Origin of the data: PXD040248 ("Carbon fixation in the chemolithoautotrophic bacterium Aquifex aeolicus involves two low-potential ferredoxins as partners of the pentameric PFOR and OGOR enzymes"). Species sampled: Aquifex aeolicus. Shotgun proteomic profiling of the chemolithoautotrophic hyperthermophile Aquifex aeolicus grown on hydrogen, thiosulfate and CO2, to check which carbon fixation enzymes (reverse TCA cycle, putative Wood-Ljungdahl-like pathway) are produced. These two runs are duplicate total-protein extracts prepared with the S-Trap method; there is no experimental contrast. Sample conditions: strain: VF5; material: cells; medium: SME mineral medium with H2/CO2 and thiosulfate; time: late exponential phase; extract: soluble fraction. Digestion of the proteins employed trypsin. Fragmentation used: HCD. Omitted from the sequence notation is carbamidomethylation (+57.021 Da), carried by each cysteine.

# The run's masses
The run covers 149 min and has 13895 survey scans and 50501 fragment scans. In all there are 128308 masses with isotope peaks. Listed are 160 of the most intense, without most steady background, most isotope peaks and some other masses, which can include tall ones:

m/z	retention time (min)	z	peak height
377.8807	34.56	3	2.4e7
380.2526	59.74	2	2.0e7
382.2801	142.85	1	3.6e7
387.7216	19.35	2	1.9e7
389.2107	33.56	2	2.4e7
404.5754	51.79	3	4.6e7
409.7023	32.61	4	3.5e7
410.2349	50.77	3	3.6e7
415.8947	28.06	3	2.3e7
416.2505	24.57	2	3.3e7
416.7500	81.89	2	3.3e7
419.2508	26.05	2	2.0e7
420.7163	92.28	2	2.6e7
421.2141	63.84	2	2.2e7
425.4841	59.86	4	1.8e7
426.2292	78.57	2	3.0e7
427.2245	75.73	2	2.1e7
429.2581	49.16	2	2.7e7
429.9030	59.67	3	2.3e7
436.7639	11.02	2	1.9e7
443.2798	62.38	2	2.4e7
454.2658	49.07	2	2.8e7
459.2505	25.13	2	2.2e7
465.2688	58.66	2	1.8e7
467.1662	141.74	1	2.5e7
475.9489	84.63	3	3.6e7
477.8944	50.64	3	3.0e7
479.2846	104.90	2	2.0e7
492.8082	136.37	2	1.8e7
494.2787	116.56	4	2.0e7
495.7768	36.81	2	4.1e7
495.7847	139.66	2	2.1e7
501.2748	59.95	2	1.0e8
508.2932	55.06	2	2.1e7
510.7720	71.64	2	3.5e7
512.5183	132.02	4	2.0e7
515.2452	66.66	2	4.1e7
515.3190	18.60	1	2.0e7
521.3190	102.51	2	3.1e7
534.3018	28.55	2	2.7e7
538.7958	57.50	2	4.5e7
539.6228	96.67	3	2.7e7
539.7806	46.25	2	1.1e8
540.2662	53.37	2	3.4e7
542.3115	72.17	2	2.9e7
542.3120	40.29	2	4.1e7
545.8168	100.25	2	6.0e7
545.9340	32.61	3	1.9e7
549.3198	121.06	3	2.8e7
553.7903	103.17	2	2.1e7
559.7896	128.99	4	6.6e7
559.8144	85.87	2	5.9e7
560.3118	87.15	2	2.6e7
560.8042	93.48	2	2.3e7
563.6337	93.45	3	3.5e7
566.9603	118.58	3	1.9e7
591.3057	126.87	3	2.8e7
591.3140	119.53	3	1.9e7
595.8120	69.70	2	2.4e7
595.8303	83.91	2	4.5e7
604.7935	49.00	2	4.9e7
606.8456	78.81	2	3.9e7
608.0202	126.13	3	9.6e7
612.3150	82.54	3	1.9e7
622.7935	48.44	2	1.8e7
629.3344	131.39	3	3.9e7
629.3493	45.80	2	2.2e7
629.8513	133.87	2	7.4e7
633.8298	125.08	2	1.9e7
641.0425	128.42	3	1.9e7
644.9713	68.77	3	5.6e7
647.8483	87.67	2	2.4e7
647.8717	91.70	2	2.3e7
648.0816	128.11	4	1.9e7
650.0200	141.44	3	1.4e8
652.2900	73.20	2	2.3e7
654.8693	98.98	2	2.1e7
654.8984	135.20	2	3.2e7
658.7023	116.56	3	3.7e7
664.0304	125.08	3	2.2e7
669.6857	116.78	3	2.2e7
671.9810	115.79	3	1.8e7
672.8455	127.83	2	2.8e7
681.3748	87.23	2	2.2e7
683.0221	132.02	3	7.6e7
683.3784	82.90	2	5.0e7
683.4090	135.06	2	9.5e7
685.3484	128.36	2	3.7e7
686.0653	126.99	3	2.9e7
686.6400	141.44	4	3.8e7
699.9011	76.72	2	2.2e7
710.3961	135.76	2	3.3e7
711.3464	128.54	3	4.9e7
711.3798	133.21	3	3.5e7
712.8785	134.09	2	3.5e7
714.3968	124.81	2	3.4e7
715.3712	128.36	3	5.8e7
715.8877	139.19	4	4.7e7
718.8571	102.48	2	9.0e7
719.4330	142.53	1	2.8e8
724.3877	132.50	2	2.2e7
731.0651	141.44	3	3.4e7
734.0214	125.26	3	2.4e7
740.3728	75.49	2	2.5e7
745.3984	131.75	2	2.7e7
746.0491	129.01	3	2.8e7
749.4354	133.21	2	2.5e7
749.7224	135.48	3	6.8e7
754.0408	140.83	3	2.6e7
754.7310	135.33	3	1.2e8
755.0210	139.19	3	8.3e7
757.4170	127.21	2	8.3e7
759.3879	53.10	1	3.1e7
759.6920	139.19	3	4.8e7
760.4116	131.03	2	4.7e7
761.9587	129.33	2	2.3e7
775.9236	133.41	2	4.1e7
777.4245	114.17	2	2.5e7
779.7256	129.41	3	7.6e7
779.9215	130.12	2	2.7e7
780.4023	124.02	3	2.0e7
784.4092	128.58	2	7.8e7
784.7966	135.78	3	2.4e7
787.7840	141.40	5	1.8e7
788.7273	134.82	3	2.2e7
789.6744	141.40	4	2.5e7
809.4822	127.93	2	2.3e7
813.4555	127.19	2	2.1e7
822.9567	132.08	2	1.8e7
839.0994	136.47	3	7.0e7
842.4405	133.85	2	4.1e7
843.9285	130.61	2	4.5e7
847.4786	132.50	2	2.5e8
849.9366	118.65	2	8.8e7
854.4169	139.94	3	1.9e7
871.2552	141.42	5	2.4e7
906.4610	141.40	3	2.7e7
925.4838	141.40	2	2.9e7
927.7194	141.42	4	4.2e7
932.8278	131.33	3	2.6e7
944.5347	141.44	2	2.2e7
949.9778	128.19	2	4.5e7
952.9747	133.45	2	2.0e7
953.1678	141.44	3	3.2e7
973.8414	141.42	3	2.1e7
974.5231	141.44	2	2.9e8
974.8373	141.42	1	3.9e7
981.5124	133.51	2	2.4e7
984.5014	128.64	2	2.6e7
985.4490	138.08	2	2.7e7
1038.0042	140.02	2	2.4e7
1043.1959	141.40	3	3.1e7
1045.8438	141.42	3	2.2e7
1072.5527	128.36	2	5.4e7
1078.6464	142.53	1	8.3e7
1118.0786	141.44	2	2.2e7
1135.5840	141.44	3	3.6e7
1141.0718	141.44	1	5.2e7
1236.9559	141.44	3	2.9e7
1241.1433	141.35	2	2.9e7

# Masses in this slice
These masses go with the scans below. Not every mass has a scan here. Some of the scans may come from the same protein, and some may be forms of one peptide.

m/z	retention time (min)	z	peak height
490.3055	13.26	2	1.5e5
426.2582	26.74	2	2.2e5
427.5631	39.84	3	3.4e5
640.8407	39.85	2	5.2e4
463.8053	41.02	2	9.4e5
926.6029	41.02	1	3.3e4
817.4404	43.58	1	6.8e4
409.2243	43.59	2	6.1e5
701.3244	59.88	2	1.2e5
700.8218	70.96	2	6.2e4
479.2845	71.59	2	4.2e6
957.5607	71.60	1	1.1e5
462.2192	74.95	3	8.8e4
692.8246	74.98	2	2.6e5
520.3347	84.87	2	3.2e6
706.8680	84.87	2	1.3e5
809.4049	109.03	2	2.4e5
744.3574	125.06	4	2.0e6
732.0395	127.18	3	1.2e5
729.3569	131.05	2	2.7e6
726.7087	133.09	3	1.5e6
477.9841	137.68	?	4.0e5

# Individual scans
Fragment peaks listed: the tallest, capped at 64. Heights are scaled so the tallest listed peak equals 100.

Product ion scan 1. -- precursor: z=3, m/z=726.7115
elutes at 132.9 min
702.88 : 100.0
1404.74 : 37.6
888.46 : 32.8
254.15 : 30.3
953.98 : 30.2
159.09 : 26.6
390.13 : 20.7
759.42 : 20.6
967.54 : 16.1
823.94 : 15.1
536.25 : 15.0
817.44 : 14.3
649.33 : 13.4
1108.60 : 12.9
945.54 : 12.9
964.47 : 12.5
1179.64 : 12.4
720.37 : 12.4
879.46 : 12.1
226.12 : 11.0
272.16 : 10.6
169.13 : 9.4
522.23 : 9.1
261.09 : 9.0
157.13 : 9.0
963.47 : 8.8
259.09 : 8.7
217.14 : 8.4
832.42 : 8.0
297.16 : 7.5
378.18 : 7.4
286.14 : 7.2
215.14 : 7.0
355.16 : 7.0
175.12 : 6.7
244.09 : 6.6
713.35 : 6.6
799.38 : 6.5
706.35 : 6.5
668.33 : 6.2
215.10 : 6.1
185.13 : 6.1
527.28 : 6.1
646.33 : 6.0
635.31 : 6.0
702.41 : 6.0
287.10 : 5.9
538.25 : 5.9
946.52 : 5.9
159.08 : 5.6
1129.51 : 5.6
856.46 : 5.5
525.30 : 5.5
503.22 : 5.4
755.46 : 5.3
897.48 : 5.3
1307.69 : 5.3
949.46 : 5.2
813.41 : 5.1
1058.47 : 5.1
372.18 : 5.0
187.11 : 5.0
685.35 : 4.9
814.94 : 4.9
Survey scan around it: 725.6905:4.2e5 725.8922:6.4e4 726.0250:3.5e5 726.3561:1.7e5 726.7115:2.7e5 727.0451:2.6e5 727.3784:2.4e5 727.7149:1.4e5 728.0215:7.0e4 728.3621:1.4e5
Possible sequences:
1. GTIMEEIPQAYKDVTEVVR - 99%
Protein: tRNA-splicing ligase RtcB (rtcB, O66450)
Identified fragments: b2+ at 159.08, y1+ at 175.12, internal-DV-CO at 187.11, internal-DV at 215.10, internal-TI at 215.14, internal-PQ at 226.12, b3-H2O+ at 254.15, internal-EE at 259.09, internal-ME at 261.09, b3+ at 272.16, internal-PQA at 297.16, internal-EEI at 372.18, internal-MEE at 390.13, internal-IMEE at 503.22, y6+ at 702.41, y12++ at 702.88, y13++ at 759.42, y14-H2O++ at 814.94, y7+ at 817.44, y14++ at 823.94, y15-H2O++ at 879.46, y15++ at 888.46, y8+ at 945.54, y16++ at 953.98, y9+ at 1108.60, y10+ at 1179.64, y11+ at 1307.69, y12+ at 1404.74

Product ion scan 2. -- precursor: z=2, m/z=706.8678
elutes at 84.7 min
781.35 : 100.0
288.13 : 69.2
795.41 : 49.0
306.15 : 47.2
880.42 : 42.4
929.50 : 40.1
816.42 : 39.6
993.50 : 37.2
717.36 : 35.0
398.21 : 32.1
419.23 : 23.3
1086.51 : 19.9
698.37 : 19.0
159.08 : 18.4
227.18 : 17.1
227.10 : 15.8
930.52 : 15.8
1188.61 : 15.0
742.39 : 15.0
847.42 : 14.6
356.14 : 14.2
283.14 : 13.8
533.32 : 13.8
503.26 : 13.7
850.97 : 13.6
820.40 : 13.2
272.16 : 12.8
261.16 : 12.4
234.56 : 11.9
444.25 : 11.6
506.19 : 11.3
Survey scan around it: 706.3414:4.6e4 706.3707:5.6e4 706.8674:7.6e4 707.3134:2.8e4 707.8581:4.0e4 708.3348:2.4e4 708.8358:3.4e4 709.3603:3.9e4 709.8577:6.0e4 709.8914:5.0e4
Possible sequences:
1. ASFLLVGQTNSM(+15.99)K selected as M+1 - 90%
Protein: tRNA-splicing ligase RtcB (rtcB, O66450)
Identified fragments: b2+ at 159.08, internal-LL at 227.18, internal-FL at 261.16, b3-H2O+ at 288.13, b3+ at 306.15, b4+ at 419.23, y7-CH4SO+ at 717.36, y7+ at 781.35, y8-CH4SO+ at 816.42, y8+ at 880.42, y9-CH4SO+ at 929.50, y9+ at 993.50

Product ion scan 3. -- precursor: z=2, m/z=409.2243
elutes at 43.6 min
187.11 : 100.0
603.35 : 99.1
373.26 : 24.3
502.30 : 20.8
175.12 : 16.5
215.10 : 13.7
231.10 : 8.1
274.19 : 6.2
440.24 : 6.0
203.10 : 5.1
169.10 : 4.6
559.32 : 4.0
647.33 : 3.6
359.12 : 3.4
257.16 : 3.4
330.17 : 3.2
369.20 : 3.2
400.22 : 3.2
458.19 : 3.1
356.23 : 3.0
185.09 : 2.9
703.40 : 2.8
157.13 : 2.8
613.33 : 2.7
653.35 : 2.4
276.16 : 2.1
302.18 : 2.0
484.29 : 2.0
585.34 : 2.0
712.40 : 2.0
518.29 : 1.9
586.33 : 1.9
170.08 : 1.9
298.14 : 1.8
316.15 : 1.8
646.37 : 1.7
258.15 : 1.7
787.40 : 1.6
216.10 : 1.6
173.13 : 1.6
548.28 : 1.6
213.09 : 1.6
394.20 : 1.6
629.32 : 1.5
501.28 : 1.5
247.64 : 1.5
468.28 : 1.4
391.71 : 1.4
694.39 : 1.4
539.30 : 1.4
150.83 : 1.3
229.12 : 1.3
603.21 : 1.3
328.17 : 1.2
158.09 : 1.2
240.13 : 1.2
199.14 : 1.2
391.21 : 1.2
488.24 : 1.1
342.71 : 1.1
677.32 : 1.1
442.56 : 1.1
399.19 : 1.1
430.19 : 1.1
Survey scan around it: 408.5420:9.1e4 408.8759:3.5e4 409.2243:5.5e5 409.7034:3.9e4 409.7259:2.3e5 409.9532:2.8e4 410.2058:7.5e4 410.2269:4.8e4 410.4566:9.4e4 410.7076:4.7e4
Possible sequences:
1. DVTEVVR - 99%
Protein: tRNA-splicing ligase RtcB (rtcB, O66450)
Identified fragments: y1-NH3+ at 158.09, y1+ at 175.12, a2+ at 187.11, internal-VV at 199.14, internal-TE-CO at 203.10, internal-TE-H2O at 213.09, b2+ at 215.10, internal-EV at 229.12, internal-TE at 231.10, y2-NH3+ at 257.16, y2+ at 274.19, b3-H2O+ at 298.14, y5++ at 302.18, b3+ at 316.15, internal-VTE at 330.17, y6-H2O++ at 342.71, y3-NH3+ at 356.23, y3+ at 373.26, p-H2O++ at 400.22, y4-H2O+ at 484.29, y4+ at 502.30, y5-H2O+ at 585.34, y5+ at 603.35

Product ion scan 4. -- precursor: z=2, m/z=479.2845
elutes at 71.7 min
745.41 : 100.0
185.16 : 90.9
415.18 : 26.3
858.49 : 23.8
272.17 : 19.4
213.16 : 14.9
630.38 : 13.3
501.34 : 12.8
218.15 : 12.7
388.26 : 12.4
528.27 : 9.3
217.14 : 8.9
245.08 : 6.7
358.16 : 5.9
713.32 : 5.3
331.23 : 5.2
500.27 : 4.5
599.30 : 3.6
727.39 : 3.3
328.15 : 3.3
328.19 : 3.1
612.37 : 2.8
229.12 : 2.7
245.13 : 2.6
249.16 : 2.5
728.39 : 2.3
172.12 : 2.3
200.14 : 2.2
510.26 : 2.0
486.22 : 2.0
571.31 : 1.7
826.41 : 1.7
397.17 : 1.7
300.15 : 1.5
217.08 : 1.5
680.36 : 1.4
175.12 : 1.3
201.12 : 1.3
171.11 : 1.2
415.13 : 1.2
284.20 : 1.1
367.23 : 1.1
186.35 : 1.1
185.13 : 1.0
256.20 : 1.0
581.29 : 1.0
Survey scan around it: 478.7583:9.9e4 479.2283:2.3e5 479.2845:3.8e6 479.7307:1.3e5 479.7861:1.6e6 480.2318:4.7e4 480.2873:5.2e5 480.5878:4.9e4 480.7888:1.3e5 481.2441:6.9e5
Possible sequences:
1. VIDELGIAK - 99%
Protein: tRNA-splicing ligase RtcB (rtcB, O66450)
Identified fragments: internal-LG at 171.11, internal-IA at 185.13, a2+ at 185.16, y2-H2O+ at 200.14, y2-NH3+ at 201.12, b2+ at 213.16, internal-DE-CO at 217.08, y2+ at 218.15, internal-ID at 229.12, internal-DE at 245.08, internal-LGI at 284.20, internal-ELG at 300.15, b3+ at 328.19, y3+ at 331.23, internal-IDE at 358.16, y4+ at 388.26, internal-DELG at 415.18, y5+ at 501.34, y6-H2O+ at 612.37, y6+ at 630.38, y7-NH3+ at 728.39, y7+ at 745.41, y8+ at 858.49

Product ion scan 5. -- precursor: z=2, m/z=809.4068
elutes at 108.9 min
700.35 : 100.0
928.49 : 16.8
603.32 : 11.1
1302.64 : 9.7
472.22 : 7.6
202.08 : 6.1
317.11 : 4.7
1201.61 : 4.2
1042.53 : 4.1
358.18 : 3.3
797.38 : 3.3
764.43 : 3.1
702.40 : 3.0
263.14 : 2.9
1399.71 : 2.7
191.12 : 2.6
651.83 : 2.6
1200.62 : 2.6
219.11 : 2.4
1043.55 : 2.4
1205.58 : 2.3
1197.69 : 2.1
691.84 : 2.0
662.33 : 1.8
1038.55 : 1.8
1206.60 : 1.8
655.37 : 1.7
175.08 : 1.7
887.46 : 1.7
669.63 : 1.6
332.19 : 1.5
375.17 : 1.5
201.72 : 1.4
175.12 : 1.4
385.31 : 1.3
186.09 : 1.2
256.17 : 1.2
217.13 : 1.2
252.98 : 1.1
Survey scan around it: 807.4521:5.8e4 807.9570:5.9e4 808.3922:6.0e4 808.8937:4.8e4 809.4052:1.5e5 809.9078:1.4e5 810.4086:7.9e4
Possible sequences:
1. AFPPYNPEVPPAYR - 99%
Protein: tRNA-splicing ligase RtcB (rtcB, O66450)
Identified fragments: y1+ at 175.12, a2+ at 191.12, b2+ at 219.11, internal-PPY at 358.18, internal-PYN at 375.17, internal-PPYN at 472.22, y5+ at 603.32, y11++ at 651.83, y12-NH3++ at 691.84, y12++ at 700.35, y6+ at 702.40, y8+ at 928.49, y9+ at 1042.53, y11+ at 1302.64, y12+ at 1399.71

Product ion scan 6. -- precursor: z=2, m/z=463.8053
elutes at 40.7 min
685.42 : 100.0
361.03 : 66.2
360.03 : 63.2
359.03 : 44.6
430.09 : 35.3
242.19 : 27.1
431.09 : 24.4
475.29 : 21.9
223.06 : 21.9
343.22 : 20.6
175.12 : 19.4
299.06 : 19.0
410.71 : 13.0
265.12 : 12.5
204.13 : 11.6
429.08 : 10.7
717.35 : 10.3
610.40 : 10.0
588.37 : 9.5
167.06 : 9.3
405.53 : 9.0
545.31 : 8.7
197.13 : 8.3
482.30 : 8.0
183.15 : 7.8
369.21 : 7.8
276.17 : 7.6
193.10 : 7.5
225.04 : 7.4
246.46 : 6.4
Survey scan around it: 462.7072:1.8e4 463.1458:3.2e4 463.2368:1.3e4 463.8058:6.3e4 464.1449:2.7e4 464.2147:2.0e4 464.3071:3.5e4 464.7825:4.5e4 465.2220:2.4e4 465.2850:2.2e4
Possible sequences:
1. LKPLGTLKG - 99%
Protein: tRNA-splicing ligase RtcB (rtcB, O66450)
Identified fragments: y2+ at 204.13, b2+ at 242.19, y7++ at 343.22, internal-PLGT at 369.21, y5+ at 475.29, internal-PLGTL at 482.30, y6+ at 588.37, b6+ at 610.40, y7+ at 685.42

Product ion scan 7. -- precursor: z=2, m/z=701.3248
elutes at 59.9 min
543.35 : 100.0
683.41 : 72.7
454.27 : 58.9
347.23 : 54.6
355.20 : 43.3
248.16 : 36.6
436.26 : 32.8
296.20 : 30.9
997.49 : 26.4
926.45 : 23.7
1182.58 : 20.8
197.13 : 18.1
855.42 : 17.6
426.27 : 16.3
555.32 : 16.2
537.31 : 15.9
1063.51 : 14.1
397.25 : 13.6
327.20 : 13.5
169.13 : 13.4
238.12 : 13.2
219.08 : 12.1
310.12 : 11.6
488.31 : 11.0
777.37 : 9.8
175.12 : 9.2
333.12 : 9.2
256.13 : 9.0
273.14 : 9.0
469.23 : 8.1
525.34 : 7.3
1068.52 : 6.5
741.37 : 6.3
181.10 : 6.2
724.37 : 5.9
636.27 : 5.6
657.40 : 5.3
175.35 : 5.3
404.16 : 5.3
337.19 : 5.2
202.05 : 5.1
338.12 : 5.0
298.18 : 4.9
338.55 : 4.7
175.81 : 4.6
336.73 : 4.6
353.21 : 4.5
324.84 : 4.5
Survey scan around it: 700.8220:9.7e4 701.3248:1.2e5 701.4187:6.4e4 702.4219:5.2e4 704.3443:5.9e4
Possible sequences:
1. AM(+15.99)NAAANYAFANR selected as M+1 - 99%
Protein: tRNA-splicing ligase RtcB (rtcB, O66450)
Identified fragments: y1+ at 175.12, b2+ at 219.08, b3+ at 333.12, b4+ at 404.16, y6+ at 741.37, y7+ at 855.42, y8+ at 926.45, y9+ at 997.49, y10+ at 1068.52, y11+ at 1182.58

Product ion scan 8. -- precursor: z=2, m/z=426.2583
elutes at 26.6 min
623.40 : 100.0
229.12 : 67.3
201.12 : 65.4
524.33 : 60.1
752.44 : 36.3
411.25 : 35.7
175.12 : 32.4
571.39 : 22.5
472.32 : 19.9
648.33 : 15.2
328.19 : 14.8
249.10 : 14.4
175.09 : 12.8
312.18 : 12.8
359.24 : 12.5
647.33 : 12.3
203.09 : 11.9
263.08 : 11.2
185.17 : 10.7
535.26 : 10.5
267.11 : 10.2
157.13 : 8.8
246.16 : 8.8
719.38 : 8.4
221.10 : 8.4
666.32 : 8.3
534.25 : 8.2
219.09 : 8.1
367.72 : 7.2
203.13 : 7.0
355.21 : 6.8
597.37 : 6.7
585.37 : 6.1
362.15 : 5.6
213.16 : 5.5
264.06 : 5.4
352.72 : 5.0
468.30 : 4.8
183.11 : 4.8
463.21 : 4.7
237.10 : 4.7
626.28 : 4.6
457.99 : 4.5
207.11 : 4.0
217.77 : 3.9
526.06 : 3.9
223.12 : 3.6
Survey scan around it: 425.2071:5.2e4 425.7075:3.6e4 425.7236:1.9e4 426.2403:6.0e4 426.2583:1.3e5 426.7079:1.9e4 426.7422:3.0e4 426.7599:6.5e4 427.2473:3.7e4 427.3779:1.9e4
Possible sequences:
1. VEVIVHR - 99%
Protein: tRNA-splicing ligase RtcB (rtcB, O66450)
Identified fragments: y1+ at 175.12, internal-VI-CO at 185.17, a2+ at 201.12, internal-VI at 213.16, b2+ at 229.12, y2+ at 312.18, b3+ at 328.19, y6-H2O++ at 367.72, y3+ at 411.25, y4+ at 524.33, y5+ at 623.40, y6+ at 752.44

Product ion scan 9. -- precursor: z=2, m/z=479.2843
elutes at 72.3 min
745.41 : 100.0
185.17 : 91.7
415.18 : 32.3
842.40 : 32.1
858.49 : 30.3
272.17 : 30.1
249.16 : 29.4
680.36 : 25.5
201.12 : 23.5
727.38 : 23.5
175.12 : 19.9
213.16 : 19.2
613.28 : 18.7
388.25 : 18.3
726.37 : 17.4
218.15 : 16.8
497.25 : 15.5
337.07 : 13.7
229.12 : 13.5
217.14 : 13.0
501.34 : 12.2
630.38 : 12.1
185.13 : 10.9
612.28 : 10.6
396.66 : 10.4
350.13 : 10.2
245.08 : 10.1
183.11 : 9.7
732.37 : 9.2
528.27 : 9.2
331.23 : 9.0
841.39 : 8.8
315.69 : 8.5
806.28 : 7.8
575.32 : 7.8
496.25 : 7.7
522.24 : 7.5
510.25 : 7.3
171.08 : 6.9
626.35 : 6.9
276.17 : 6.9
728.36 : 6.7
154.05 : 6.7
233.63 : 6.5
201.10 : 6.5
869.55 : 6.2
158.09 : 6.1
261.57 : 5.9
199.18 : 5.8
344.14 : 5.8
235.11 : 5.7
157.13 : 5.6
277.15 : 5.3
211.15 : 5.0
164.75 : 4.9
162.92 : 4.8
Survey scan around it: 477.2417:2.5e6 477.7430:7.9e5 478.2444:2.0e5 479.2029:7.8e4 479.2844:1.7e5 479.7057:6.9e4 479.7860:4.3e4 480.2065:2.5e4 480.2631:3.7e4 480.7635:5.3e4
Same precursor as scan 4. The peaks in common include that scan's b2+, y2+, y3+, y4+, y5+, y6+, y7+ and y8+.
Possible sequences:
1. VIDELGIAK - 99%
Protein: tRNA-splicing ligase RtcB (rtcB, O66450)
Identified fragments: a2+ at 185.17, y2-NH3+ at 201.12, b2+ at 213.16, y2+ at 218.15, y6++ at 315.69, y3+ at 331.23, y4+ at 388.25, internal-DELG at 415.18, y5+ at 501.34, y6+ at 630.38, y7+ at 745.41, y8+ at 858.49

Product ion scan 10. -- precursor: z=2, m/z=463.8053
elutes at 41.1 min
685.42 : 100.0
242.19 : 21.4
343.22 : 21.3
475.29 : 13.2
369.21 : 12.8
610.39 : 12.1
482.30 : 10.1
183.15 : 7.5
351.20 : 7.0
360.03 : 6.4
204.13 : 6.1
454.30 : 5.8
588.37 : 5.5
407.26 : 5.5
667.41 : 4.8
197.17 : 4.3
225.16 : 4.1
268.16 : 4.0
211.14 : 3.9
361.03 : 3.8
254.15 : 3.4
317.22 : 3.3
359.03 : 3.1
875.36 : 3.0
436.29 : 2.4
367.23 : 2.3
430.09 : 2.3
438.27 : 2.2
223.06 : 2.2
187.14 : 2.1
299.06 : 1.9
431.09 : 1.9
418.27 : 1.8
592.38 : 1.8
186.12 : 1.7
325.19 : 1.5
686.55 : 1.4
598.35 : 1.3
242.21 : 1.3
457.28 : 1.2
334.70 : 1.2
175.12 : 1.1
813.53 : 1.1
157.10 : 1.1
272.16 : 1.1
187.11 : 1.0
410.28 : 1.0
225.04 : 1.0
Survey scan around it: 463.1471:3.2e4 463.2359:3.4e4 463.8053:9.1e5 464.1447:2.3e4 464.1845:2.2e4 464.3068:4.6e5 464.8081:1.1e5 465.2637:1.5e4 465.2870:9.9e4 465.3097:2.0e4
The same precursor as scan 6 and at about the same time. The peaks in common include that scan's b2+, b6+, y2+, y5+, y6+, y7+ and y7++.
Possible sequences:
1. LKPLGTLKG - 99%
Protein: tRNA-splicing ligase RtcB (rtcB, O66450)
Identified fragments: internal-PL-CO at 183.15, y2-H2O+ at 186.12, y2-NH3+ at 187.11, y2+ at 204.13, internal-PL at 211.14, b2-NH3+ at 225.16, b2+ at 242.19, internal-LGT-H2O at 254.15, internal-PLG at 268.16, internal-LGT at 272.16, y3+ at 317.22, y7-NH3++ at 334.70, y7++ at 343.22, internal-PLGT at 369.21, y8++ at 407.26, y4+ at 418.27, y5-H2O+ at 457.28, y5+ at 475.29, internal-PLGTL at 482.30, y6+ at 588.37, b6-H2O+ at 592.38, b6+ at 610.39, y7-H2O+ at 667.41, y7+ at 685.42, y8+ at 813.53

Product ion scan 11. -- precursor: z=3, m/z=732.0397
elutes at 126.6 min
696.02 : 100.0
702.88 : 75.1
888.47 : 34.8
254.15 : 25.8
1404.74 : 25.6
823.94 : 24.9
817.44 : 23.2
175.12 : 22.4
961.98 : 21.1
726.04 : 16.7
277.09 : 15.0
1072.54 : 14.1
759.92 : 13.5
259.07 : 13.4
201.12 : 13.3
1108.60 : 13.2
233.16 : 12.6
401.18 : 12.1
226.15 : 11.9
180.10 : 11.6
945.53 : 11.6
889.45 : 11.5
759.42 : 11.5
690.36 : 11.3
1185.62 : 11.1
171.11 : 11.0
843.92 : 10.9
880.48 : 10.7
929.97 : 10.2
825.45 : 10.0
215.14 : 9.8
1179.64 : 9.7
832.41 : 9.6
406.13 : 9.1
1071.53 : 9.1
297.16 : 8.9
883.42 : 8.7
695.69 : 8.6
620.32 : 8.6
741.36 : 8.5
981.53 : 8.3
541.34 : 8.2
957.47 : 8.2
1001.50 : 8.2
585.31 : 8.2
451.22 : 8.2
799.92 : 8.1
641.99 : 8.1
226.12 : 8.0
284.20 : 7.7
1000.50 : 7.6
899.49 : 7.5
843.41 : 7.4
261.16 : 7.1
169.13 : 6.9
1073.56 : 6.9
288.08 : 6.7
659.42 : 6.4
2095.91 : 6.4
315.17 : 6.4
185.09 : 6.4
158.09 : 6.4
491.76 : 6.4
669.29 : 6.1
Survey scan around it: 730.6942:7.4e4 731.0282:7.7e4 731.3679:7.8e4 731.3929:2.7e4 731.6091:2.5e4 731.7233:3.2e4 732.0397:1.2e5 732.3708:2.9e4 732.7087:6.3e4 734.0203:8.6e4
Against scan 1, the neutral mass is about 15.98 Da heavier. Recurring here: scan 1's y8+, y9+, y10+, y12+, y12++, y13++, y14++ and y15++. Moved by the same mass, divided by the ion's charge: scan 1's y16++ to 961.98.
Possible sequences:
1. GTIM(+15.99)EEIPQAYKDVTEVVR - 98%
Protein: tRNA-splicing ligase RtcB (rtcB, O66450)
Identified fragments: y1-NH3+ at 158.09, y1+ at 175.12, b3-H2O+ at 254.15, internal-PQA at 297.16, b4-H2O+ at 401.18, internal-M(+15.99)EE at 406.13, y12++ at 702.88, p-H2O+++ at 726.04, y13++ at 759.42, y13++ iso1 at 759.92, y7+ at 817.44, y14++ at 823.94, y15++ at 888.47, y8+ at 945.53, y16++ at 961.98, b18-H2O++ at 1001.50, y9+ at 1108.60, y10+ at 1179.64, y12+ at 1404.74

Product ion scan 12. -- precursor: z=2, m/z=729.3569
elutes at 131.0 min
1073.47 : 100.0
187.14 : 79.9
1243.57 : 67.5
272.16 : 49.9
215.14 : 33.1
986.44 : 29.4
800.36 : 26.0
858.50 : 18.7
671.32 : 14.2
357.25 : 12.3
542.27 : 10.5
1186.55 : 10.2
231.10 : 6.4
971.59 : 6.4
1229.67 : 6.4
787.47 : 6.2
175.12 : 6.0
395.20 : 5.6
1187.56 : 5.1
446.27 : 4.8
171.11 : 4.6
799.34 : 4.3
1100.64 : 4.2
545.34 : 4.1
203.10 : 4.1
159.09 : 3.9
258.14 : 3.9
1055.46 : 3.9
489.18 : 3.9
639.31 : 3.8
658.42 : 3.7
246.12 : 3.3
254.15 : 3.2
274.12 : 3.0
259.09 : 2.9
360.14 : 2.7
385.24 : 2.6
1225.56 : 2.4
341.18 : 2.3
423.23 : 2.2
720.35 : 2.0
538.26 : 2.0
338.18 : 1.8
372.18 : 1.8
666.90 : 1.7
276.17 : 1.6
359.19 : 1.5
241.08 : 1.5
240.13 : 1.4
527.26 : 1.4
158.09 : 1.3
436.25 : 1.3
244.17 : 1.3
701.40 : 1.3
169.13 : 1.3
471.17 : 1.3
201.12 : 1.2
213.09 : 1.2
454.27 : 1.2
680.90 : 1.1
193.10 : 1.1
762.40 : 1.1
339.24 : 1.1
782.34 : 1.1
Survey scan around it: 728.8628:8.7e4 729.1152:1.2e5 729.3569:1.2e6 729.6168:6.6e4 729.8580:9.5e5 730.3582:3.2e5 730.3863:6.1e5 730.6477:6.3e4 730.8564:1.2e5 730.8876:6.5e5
Possible sequences:
1. TLGISWEEFGYR - 99%
Protein: tRNA-splicing ligase RtcB (rtcB, O66450)
Identified fragments: y1-NH3+ at 158.09, Imm-W at 159.09, internal-LG at 171.11, y1+ at 175.12, a2+ at 187.14, internal-IS at 201.12, b2+ at 215.14, internal-EE-CO at 231.10, internal-GIS-H2O at 240.13, internal-EE-H2O at 241.08, a3+ at 244.17, internal-SW-CO at 246.12, b3-H2O+ at 254.15, internal-GIS at 258.14, internal-EE at 259.09, b3+ at 272.16, internal-SW at 274.12, y2+ at 338.18, a4+ at 357.25, b4+ at 385.24, y3+ at 395.20, b5-H2O+ at 454.27, y4+ at 542.27, y5+ at 671.32, p-H2O++ at 720.35, y6-H2O+ at 782.34, y6+ at 800.36, y7+ at 986.44, y8-H2O+ at 1055.46, y8+ at 1073.47, y9+ at 1186.55, y10-H2O+ at 1225.56, y10+ at 1243.57

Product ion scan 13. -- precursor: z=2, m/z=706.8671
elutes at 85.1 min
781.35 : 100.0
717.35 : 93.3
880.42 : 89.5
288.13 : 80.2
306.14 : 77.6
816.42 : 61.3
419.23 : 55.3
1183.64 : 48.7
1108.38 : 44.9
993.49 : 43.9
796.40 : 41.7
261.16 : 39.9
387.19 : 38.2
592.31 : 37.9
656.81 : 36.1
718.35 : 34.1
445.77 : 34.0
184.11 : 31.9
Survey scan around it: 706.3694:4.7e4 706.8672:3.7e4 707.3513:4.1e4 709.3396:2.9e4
Possible sequences:
1. ASFLLVGQTNSM(+15.99)K selected as M+1 - 90%
Protein: tRNA-splicing ligase RtcB (rtcB, O66450)
Identified fragments: internal-FL at 261.16, b3-H2O+ at 288.13, b3+ at 306.14, b4+ at 419.23, y7-CH4SO+ at 717.35, y7+ at 781.35, y8-CH4SO+ at 816.42, y8+ at 880.42, y9+ at 993.49

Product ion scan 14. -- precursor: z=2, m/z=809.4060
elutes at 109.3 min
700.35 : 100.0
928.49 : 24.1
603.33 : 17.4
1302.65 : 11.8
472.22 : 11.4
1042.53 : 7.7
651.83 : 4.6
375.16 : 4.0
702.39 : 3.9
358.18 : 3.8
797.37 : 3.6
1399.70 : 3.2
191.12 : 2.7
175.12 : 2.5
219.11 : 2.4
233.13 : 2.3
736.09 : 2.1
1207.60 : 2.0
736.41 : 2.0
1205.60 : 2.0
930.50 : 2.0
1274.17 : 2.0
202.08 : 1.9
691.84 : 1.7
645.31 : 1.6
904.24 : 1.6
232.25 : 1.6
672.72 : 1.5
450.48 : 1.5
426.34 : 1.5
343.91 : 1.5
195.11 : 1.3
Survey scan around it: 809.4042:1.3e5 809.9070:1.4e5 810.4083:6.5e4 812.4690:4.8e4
The same precursor as scan 5 and at about the same time. Recurring here: that scan's y5+, y6+, y8+, y9+, y11+, y11++, y12+ and y12++.
Possible sequences:
1. AFPPYNPEVPPAYR - 99%
Protein: tRNA-splicing ligase RtcB (rtcB, O66450)
Identified fragments: y1+ at 175.12, a2+ at 191.12, internal-PP at 195.11, b2+ at 219.11, internal-PPY at 358.18, internal-PYN at 375.16, internal-PPYN at 472.22, y5+ at 603.33, y11++ at 651.83, y12-NH3++ at 691.84, y12++ at 700.35, y6+ at 702.39, y8+ at 928.49, y9+ at 1042.53, y10+ at 1205.60, y11+ at 1302.65, y12+ at 1399.70

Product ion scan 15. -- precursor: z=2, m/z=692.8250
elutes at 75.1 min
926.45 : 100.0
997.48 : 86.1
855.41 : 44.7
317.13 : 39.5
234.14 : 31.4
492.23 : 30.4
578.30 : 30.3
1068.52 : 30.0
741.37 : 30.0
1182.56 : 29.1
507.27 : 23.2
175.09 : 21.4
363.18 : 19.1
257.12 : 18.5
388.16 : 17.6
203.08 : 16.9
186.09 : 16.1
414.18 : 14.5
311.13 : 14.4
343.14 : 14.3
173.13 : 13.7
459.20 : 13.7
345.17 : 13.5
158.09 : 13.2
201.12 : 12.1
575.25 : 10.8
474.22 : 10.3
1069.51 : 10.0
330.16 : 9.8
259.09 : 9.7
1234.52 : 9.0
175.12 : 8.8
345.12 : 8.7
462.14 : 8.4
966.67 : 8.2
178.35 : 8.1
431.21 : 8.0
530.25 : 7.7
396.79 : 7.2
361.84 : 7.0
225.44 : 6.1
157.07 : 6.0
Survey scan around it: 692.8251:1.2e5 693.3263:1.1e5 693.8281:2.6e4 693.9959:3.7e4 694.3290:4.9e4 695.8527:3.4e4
Possible sequences:
1. AMNAAANYAFANR - 99%
Protein: tRNA-splicing ligase RtcB (rtcB, O66450)
Identified fragments: y1-NH3+ at 158.09, a2+ at 175.09, y1+ at 175.12, internal-NA at 186.09, b2+ at 203.08, internal-NAA at 257.12, b3+ at 317.13, b4+ at 388.16, a5+ at 431.21, b5+ at 459.20, y4+ at 507.27, y5+ at 578.30, y6+ at 741.37, y7+ at 855.41, y8+ at 926.45, y9+ at 997.48, y10+ at 1068.52, y11+ at 1182.56

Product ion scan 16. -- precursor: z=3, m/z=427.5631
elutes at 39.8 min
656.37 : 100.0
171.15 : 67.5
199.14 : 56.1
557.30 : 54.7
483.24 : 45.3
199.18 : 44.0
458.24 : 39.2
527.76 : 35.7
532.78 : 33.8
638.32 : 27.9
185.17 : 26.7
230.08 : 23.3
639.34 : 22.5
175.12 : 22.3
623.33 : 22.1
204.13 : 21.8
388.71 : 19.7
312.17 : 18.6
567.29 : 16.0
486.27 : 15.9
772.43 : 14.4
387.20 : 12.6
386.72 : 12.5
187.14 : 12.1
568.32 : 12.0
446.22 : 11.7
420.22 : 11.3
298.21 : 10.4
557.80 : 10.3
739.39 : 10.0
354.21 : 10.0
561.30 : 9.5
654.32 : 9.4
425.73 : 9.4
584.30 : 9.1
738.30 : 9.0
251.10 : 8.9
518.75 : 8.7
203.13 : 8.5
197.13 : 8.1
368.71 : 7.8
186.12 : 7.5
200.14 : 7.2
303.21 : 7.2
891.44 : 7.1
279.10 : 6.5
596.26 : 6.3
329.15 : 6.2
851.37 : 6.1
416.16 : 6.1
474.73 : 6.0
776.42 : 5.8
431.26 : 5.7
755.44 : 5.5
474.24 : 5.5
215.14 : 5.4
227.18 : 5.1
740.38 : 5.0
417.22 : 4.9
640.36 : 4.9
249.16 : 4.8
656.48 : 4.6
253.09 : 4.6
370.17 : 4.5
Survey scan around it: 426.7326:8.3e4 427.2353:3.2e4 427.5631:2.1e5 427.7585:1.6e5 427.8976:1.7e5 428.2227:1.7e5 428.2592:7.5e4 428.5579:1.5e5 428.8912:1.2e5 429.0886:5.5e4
Possible sequences:
1. LIYDHAHNIGK - 99%
Protein: tRNA-splicing ligase RtcB (rtcB, O66450)
Identified fragments: y2-H2O+ at 186.12, a2+ at 199.18, y2+ at 204.13, b2+ at 227.18, y7++ at 388.71, y4+ at 431.26, y8++ at 446.22, y9-H2O++ at 518.75, y9++ at 527.76, y5+ at 568.32, y10++ at 584.30, y7+ at 776.42, y8+ at 891.44

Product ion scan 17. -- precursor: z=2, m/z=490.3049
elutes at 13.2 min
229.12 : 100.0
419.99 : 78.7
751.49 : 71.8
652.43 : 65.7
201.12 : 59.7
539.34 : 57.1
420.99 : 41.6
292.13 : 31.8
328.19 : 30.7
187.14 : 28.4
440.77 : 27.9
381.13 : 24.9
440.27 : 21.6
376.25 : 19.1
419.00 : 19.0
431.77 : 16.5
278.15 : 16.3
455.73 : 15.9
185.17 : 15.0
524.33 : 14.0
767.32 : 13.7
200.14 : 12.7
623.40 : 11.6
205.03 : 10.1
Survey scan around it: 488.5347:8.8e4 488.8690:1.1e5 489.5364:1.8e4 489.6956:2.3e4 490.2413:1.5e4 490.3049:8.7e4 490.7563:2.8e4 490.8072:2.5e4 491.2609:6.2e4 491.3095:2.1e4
Against scan 8, the neutral mass is about 128.09 Da heavier. Shared peaks include that scan's b2+ and b3+. Shifted by that mass: that scan's y2+ to 440.27 (y3+ here), y3+ to 539.34 (y4+ here), y4+ to 652.43 (y5+ here), y5+ to 751.49 (y6+ here).
Possible sequences:
1. VEVIVHRK - 99%
Protein: tRNA-splicing ligase RtcB (rtcB, O66450)
Identified fragments: a2+ at 201.12, b2+ at 229.12, b3+ at 328.19, y6++ at 376.25, y7-H2O++ at 431.77, y3+ at 440.27, y7++ at 440.77, y4+ at 539.34, y5+ at 652.43, y6+ at 751.49

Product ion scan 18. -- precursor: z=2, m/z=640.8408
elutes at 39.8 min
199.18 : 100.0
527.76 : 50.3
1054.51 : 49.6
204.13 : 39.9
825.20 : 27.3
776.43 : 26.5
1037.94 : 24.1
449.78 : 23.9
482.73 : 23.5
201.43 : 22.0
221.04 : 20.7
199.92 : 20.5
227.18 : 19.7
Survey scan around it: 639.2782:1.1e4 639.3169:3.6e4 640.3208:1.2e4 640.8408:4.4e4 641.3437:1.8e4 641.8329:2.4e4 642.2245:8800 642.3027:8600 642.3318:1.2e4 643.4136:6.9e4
Same neutral mass as scan 16, in a different charge state and at about the same time. The peaks in common include that scan's b2+, y2+, y7+ and y9++.
Possible sequences:
1. LIYDHAHNIGK - 90%
Protein: tRNA-splicing ligase RtcB (rtcB, O66450)
Identified fragments: a2+ at 199.18, y2+ at 204.13, b2+ at 227.18, b8++ at 482.73, y9++ at 527.76, y7+ at 776.43, y9+ at 1054.51

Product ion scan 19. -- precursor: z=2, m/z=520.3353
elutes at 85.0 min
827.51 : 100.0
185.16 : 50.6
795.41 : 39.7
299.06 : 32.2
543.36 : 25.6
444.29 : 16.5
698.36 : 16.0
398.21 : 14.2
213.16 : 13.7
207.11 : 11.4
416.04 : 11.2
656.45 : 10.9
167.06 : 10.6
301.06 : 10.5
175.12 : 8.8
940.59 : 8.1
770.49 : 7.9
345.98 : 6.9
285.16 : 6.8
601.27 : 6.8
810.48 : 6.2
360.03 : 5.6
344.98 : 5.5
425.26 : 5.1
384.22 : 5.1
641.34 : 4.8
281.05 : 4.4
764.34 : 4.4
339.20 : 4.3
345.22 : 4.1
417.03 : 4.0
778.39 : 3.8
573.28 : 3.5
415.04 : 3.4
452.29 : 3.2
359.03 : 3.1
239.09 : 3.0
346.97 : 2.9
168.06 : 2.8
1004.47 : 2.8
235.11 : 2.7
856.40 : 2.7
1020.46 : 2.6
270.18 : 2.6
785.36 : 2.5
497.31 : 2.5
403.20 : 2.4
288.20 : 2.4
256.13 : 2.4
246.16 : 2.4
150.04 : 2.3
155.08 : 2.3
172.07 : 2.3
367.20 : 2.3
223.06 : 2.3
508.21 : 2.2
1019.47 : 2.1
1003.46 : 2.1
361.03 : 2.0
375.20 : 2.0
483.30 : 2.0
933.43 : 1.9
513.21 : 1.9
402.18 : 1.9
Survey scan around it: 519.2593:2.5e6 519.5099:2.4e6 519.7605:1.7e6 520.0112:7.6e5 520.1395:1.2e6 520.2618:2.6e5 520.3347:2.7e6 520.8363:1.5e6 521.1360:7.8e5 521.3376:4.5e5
Possible sequences:
1. VIGNLVVVAR - 99%
Protein: tRNA-splicing ligase RtcB (rtcB, O66450)
Identified fragments: internal-GN at 172.07, y1+ at 175.12, a2+ at 185.16, b2+ at 213.16, y2+ at 246.16, b3+ at 270.18, internal-IGN at 285.16, y3+ at 345.22, b4-NH3+ at 367.20, b4+ at 384.22, y4+ at 444.29, b5+ at 497.31, y5+ at 543.36, y6+ at 656.45, y7+ at 770.49, y8-NH3+ at 810.48, y8+ at 827.51, y9+ at 940.59

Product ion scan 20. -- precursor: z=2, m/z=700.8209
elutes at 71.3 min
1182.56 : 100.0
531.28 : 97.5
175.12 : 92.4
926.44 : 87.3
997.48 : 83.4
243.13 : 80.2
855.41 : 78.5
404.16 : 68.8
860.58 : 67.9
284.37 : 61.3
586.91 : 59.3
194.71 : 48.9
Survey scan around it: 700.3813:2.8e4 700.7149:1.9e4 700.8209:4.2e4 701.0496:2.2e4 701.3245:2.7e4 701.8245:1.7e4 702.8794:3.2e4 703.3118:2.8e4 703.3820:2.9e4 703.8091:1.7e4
Compared with scan 15, this peptide measures about 15.99 Da heavier. Recurring here: that scan's y1+, y7+, y8+, y9+ and y11+. Moved by the same mass: that scan's b4+ to 404.16.
Possible sequences:
1. AM(+15.99)NAAANYAFANR - 90%
Protein: tRNA-splicing ligase RtcB (rtcB, O66450)
Identified fragments: y1+ at 175.12, b4+ at 404.16, y7+ at 855.41, y8+ at 926.44, y9+ at 997.48, y11+ at 1182.56

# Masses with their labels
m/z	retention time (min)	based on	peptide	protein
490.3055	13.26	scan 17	VEVIVHRK	rtcB
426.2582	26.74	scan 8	VEVIVHR	rtcB
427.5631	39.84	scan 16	LIYDHAHNIGK	rtcB
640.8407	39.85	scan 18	LIYDHAHNIGK	rtcB
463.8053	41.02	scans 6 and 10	LKPLGTLKG	rtcB
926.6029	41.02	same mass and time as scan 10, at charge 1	LKPLGTLKG	rtcB
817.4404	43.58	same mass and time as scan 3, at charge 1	DVTEVVR	rtcB
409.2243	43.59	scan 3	DVTEVVR	rtcB
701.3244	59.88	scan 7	AM(+15.99)NAAANYAFANR selected as M+1	rtcB
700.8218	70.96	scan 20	AM(+15.99)NAAANYAFANR	rtcB
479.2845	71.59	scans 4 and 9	VIDELGIAK	rtcB
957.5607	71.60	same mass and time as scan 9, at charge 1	VIDELGIAK	rtcB
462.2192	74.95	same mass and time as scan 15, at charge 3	AMNAAANYAFANR	rtcB
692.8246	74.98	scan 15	AMNAAANYAFANR	rtcB
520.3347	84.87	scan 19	VIGNLVVVAR	rtcB
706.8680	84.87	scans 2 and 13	ASFLLVGQTNSM(+15.99)K selected as M+1	rtcB
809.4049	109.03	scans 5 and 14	AFPPYNPEVPPAYR	rtcB
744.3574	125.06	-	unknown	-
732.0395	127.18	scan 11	GTIM(+15.99)EEIPQAYKDVTEVVR	rtcB
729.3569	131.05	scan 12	TLGISWEEFGYR	rtcB
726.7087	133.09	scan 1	GTIMEEIPQAYKDVTEVVR	rtcB
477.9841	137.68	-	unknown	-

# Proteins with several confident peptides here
- Scans 1, 2, 3, 4, 5, 6, 7, 8, 9, 10, 11, 12, 13, 14, 15, 16, 17, 18, 19 and 20: 12 peptides of tRNA-splicing ligase RtcB (rtcB, O66450). These scans cover residues 286-298, 312-334, 345-352, 357-370, 385-397, 428-437, 440-467 and 472-480 of its 480 residues.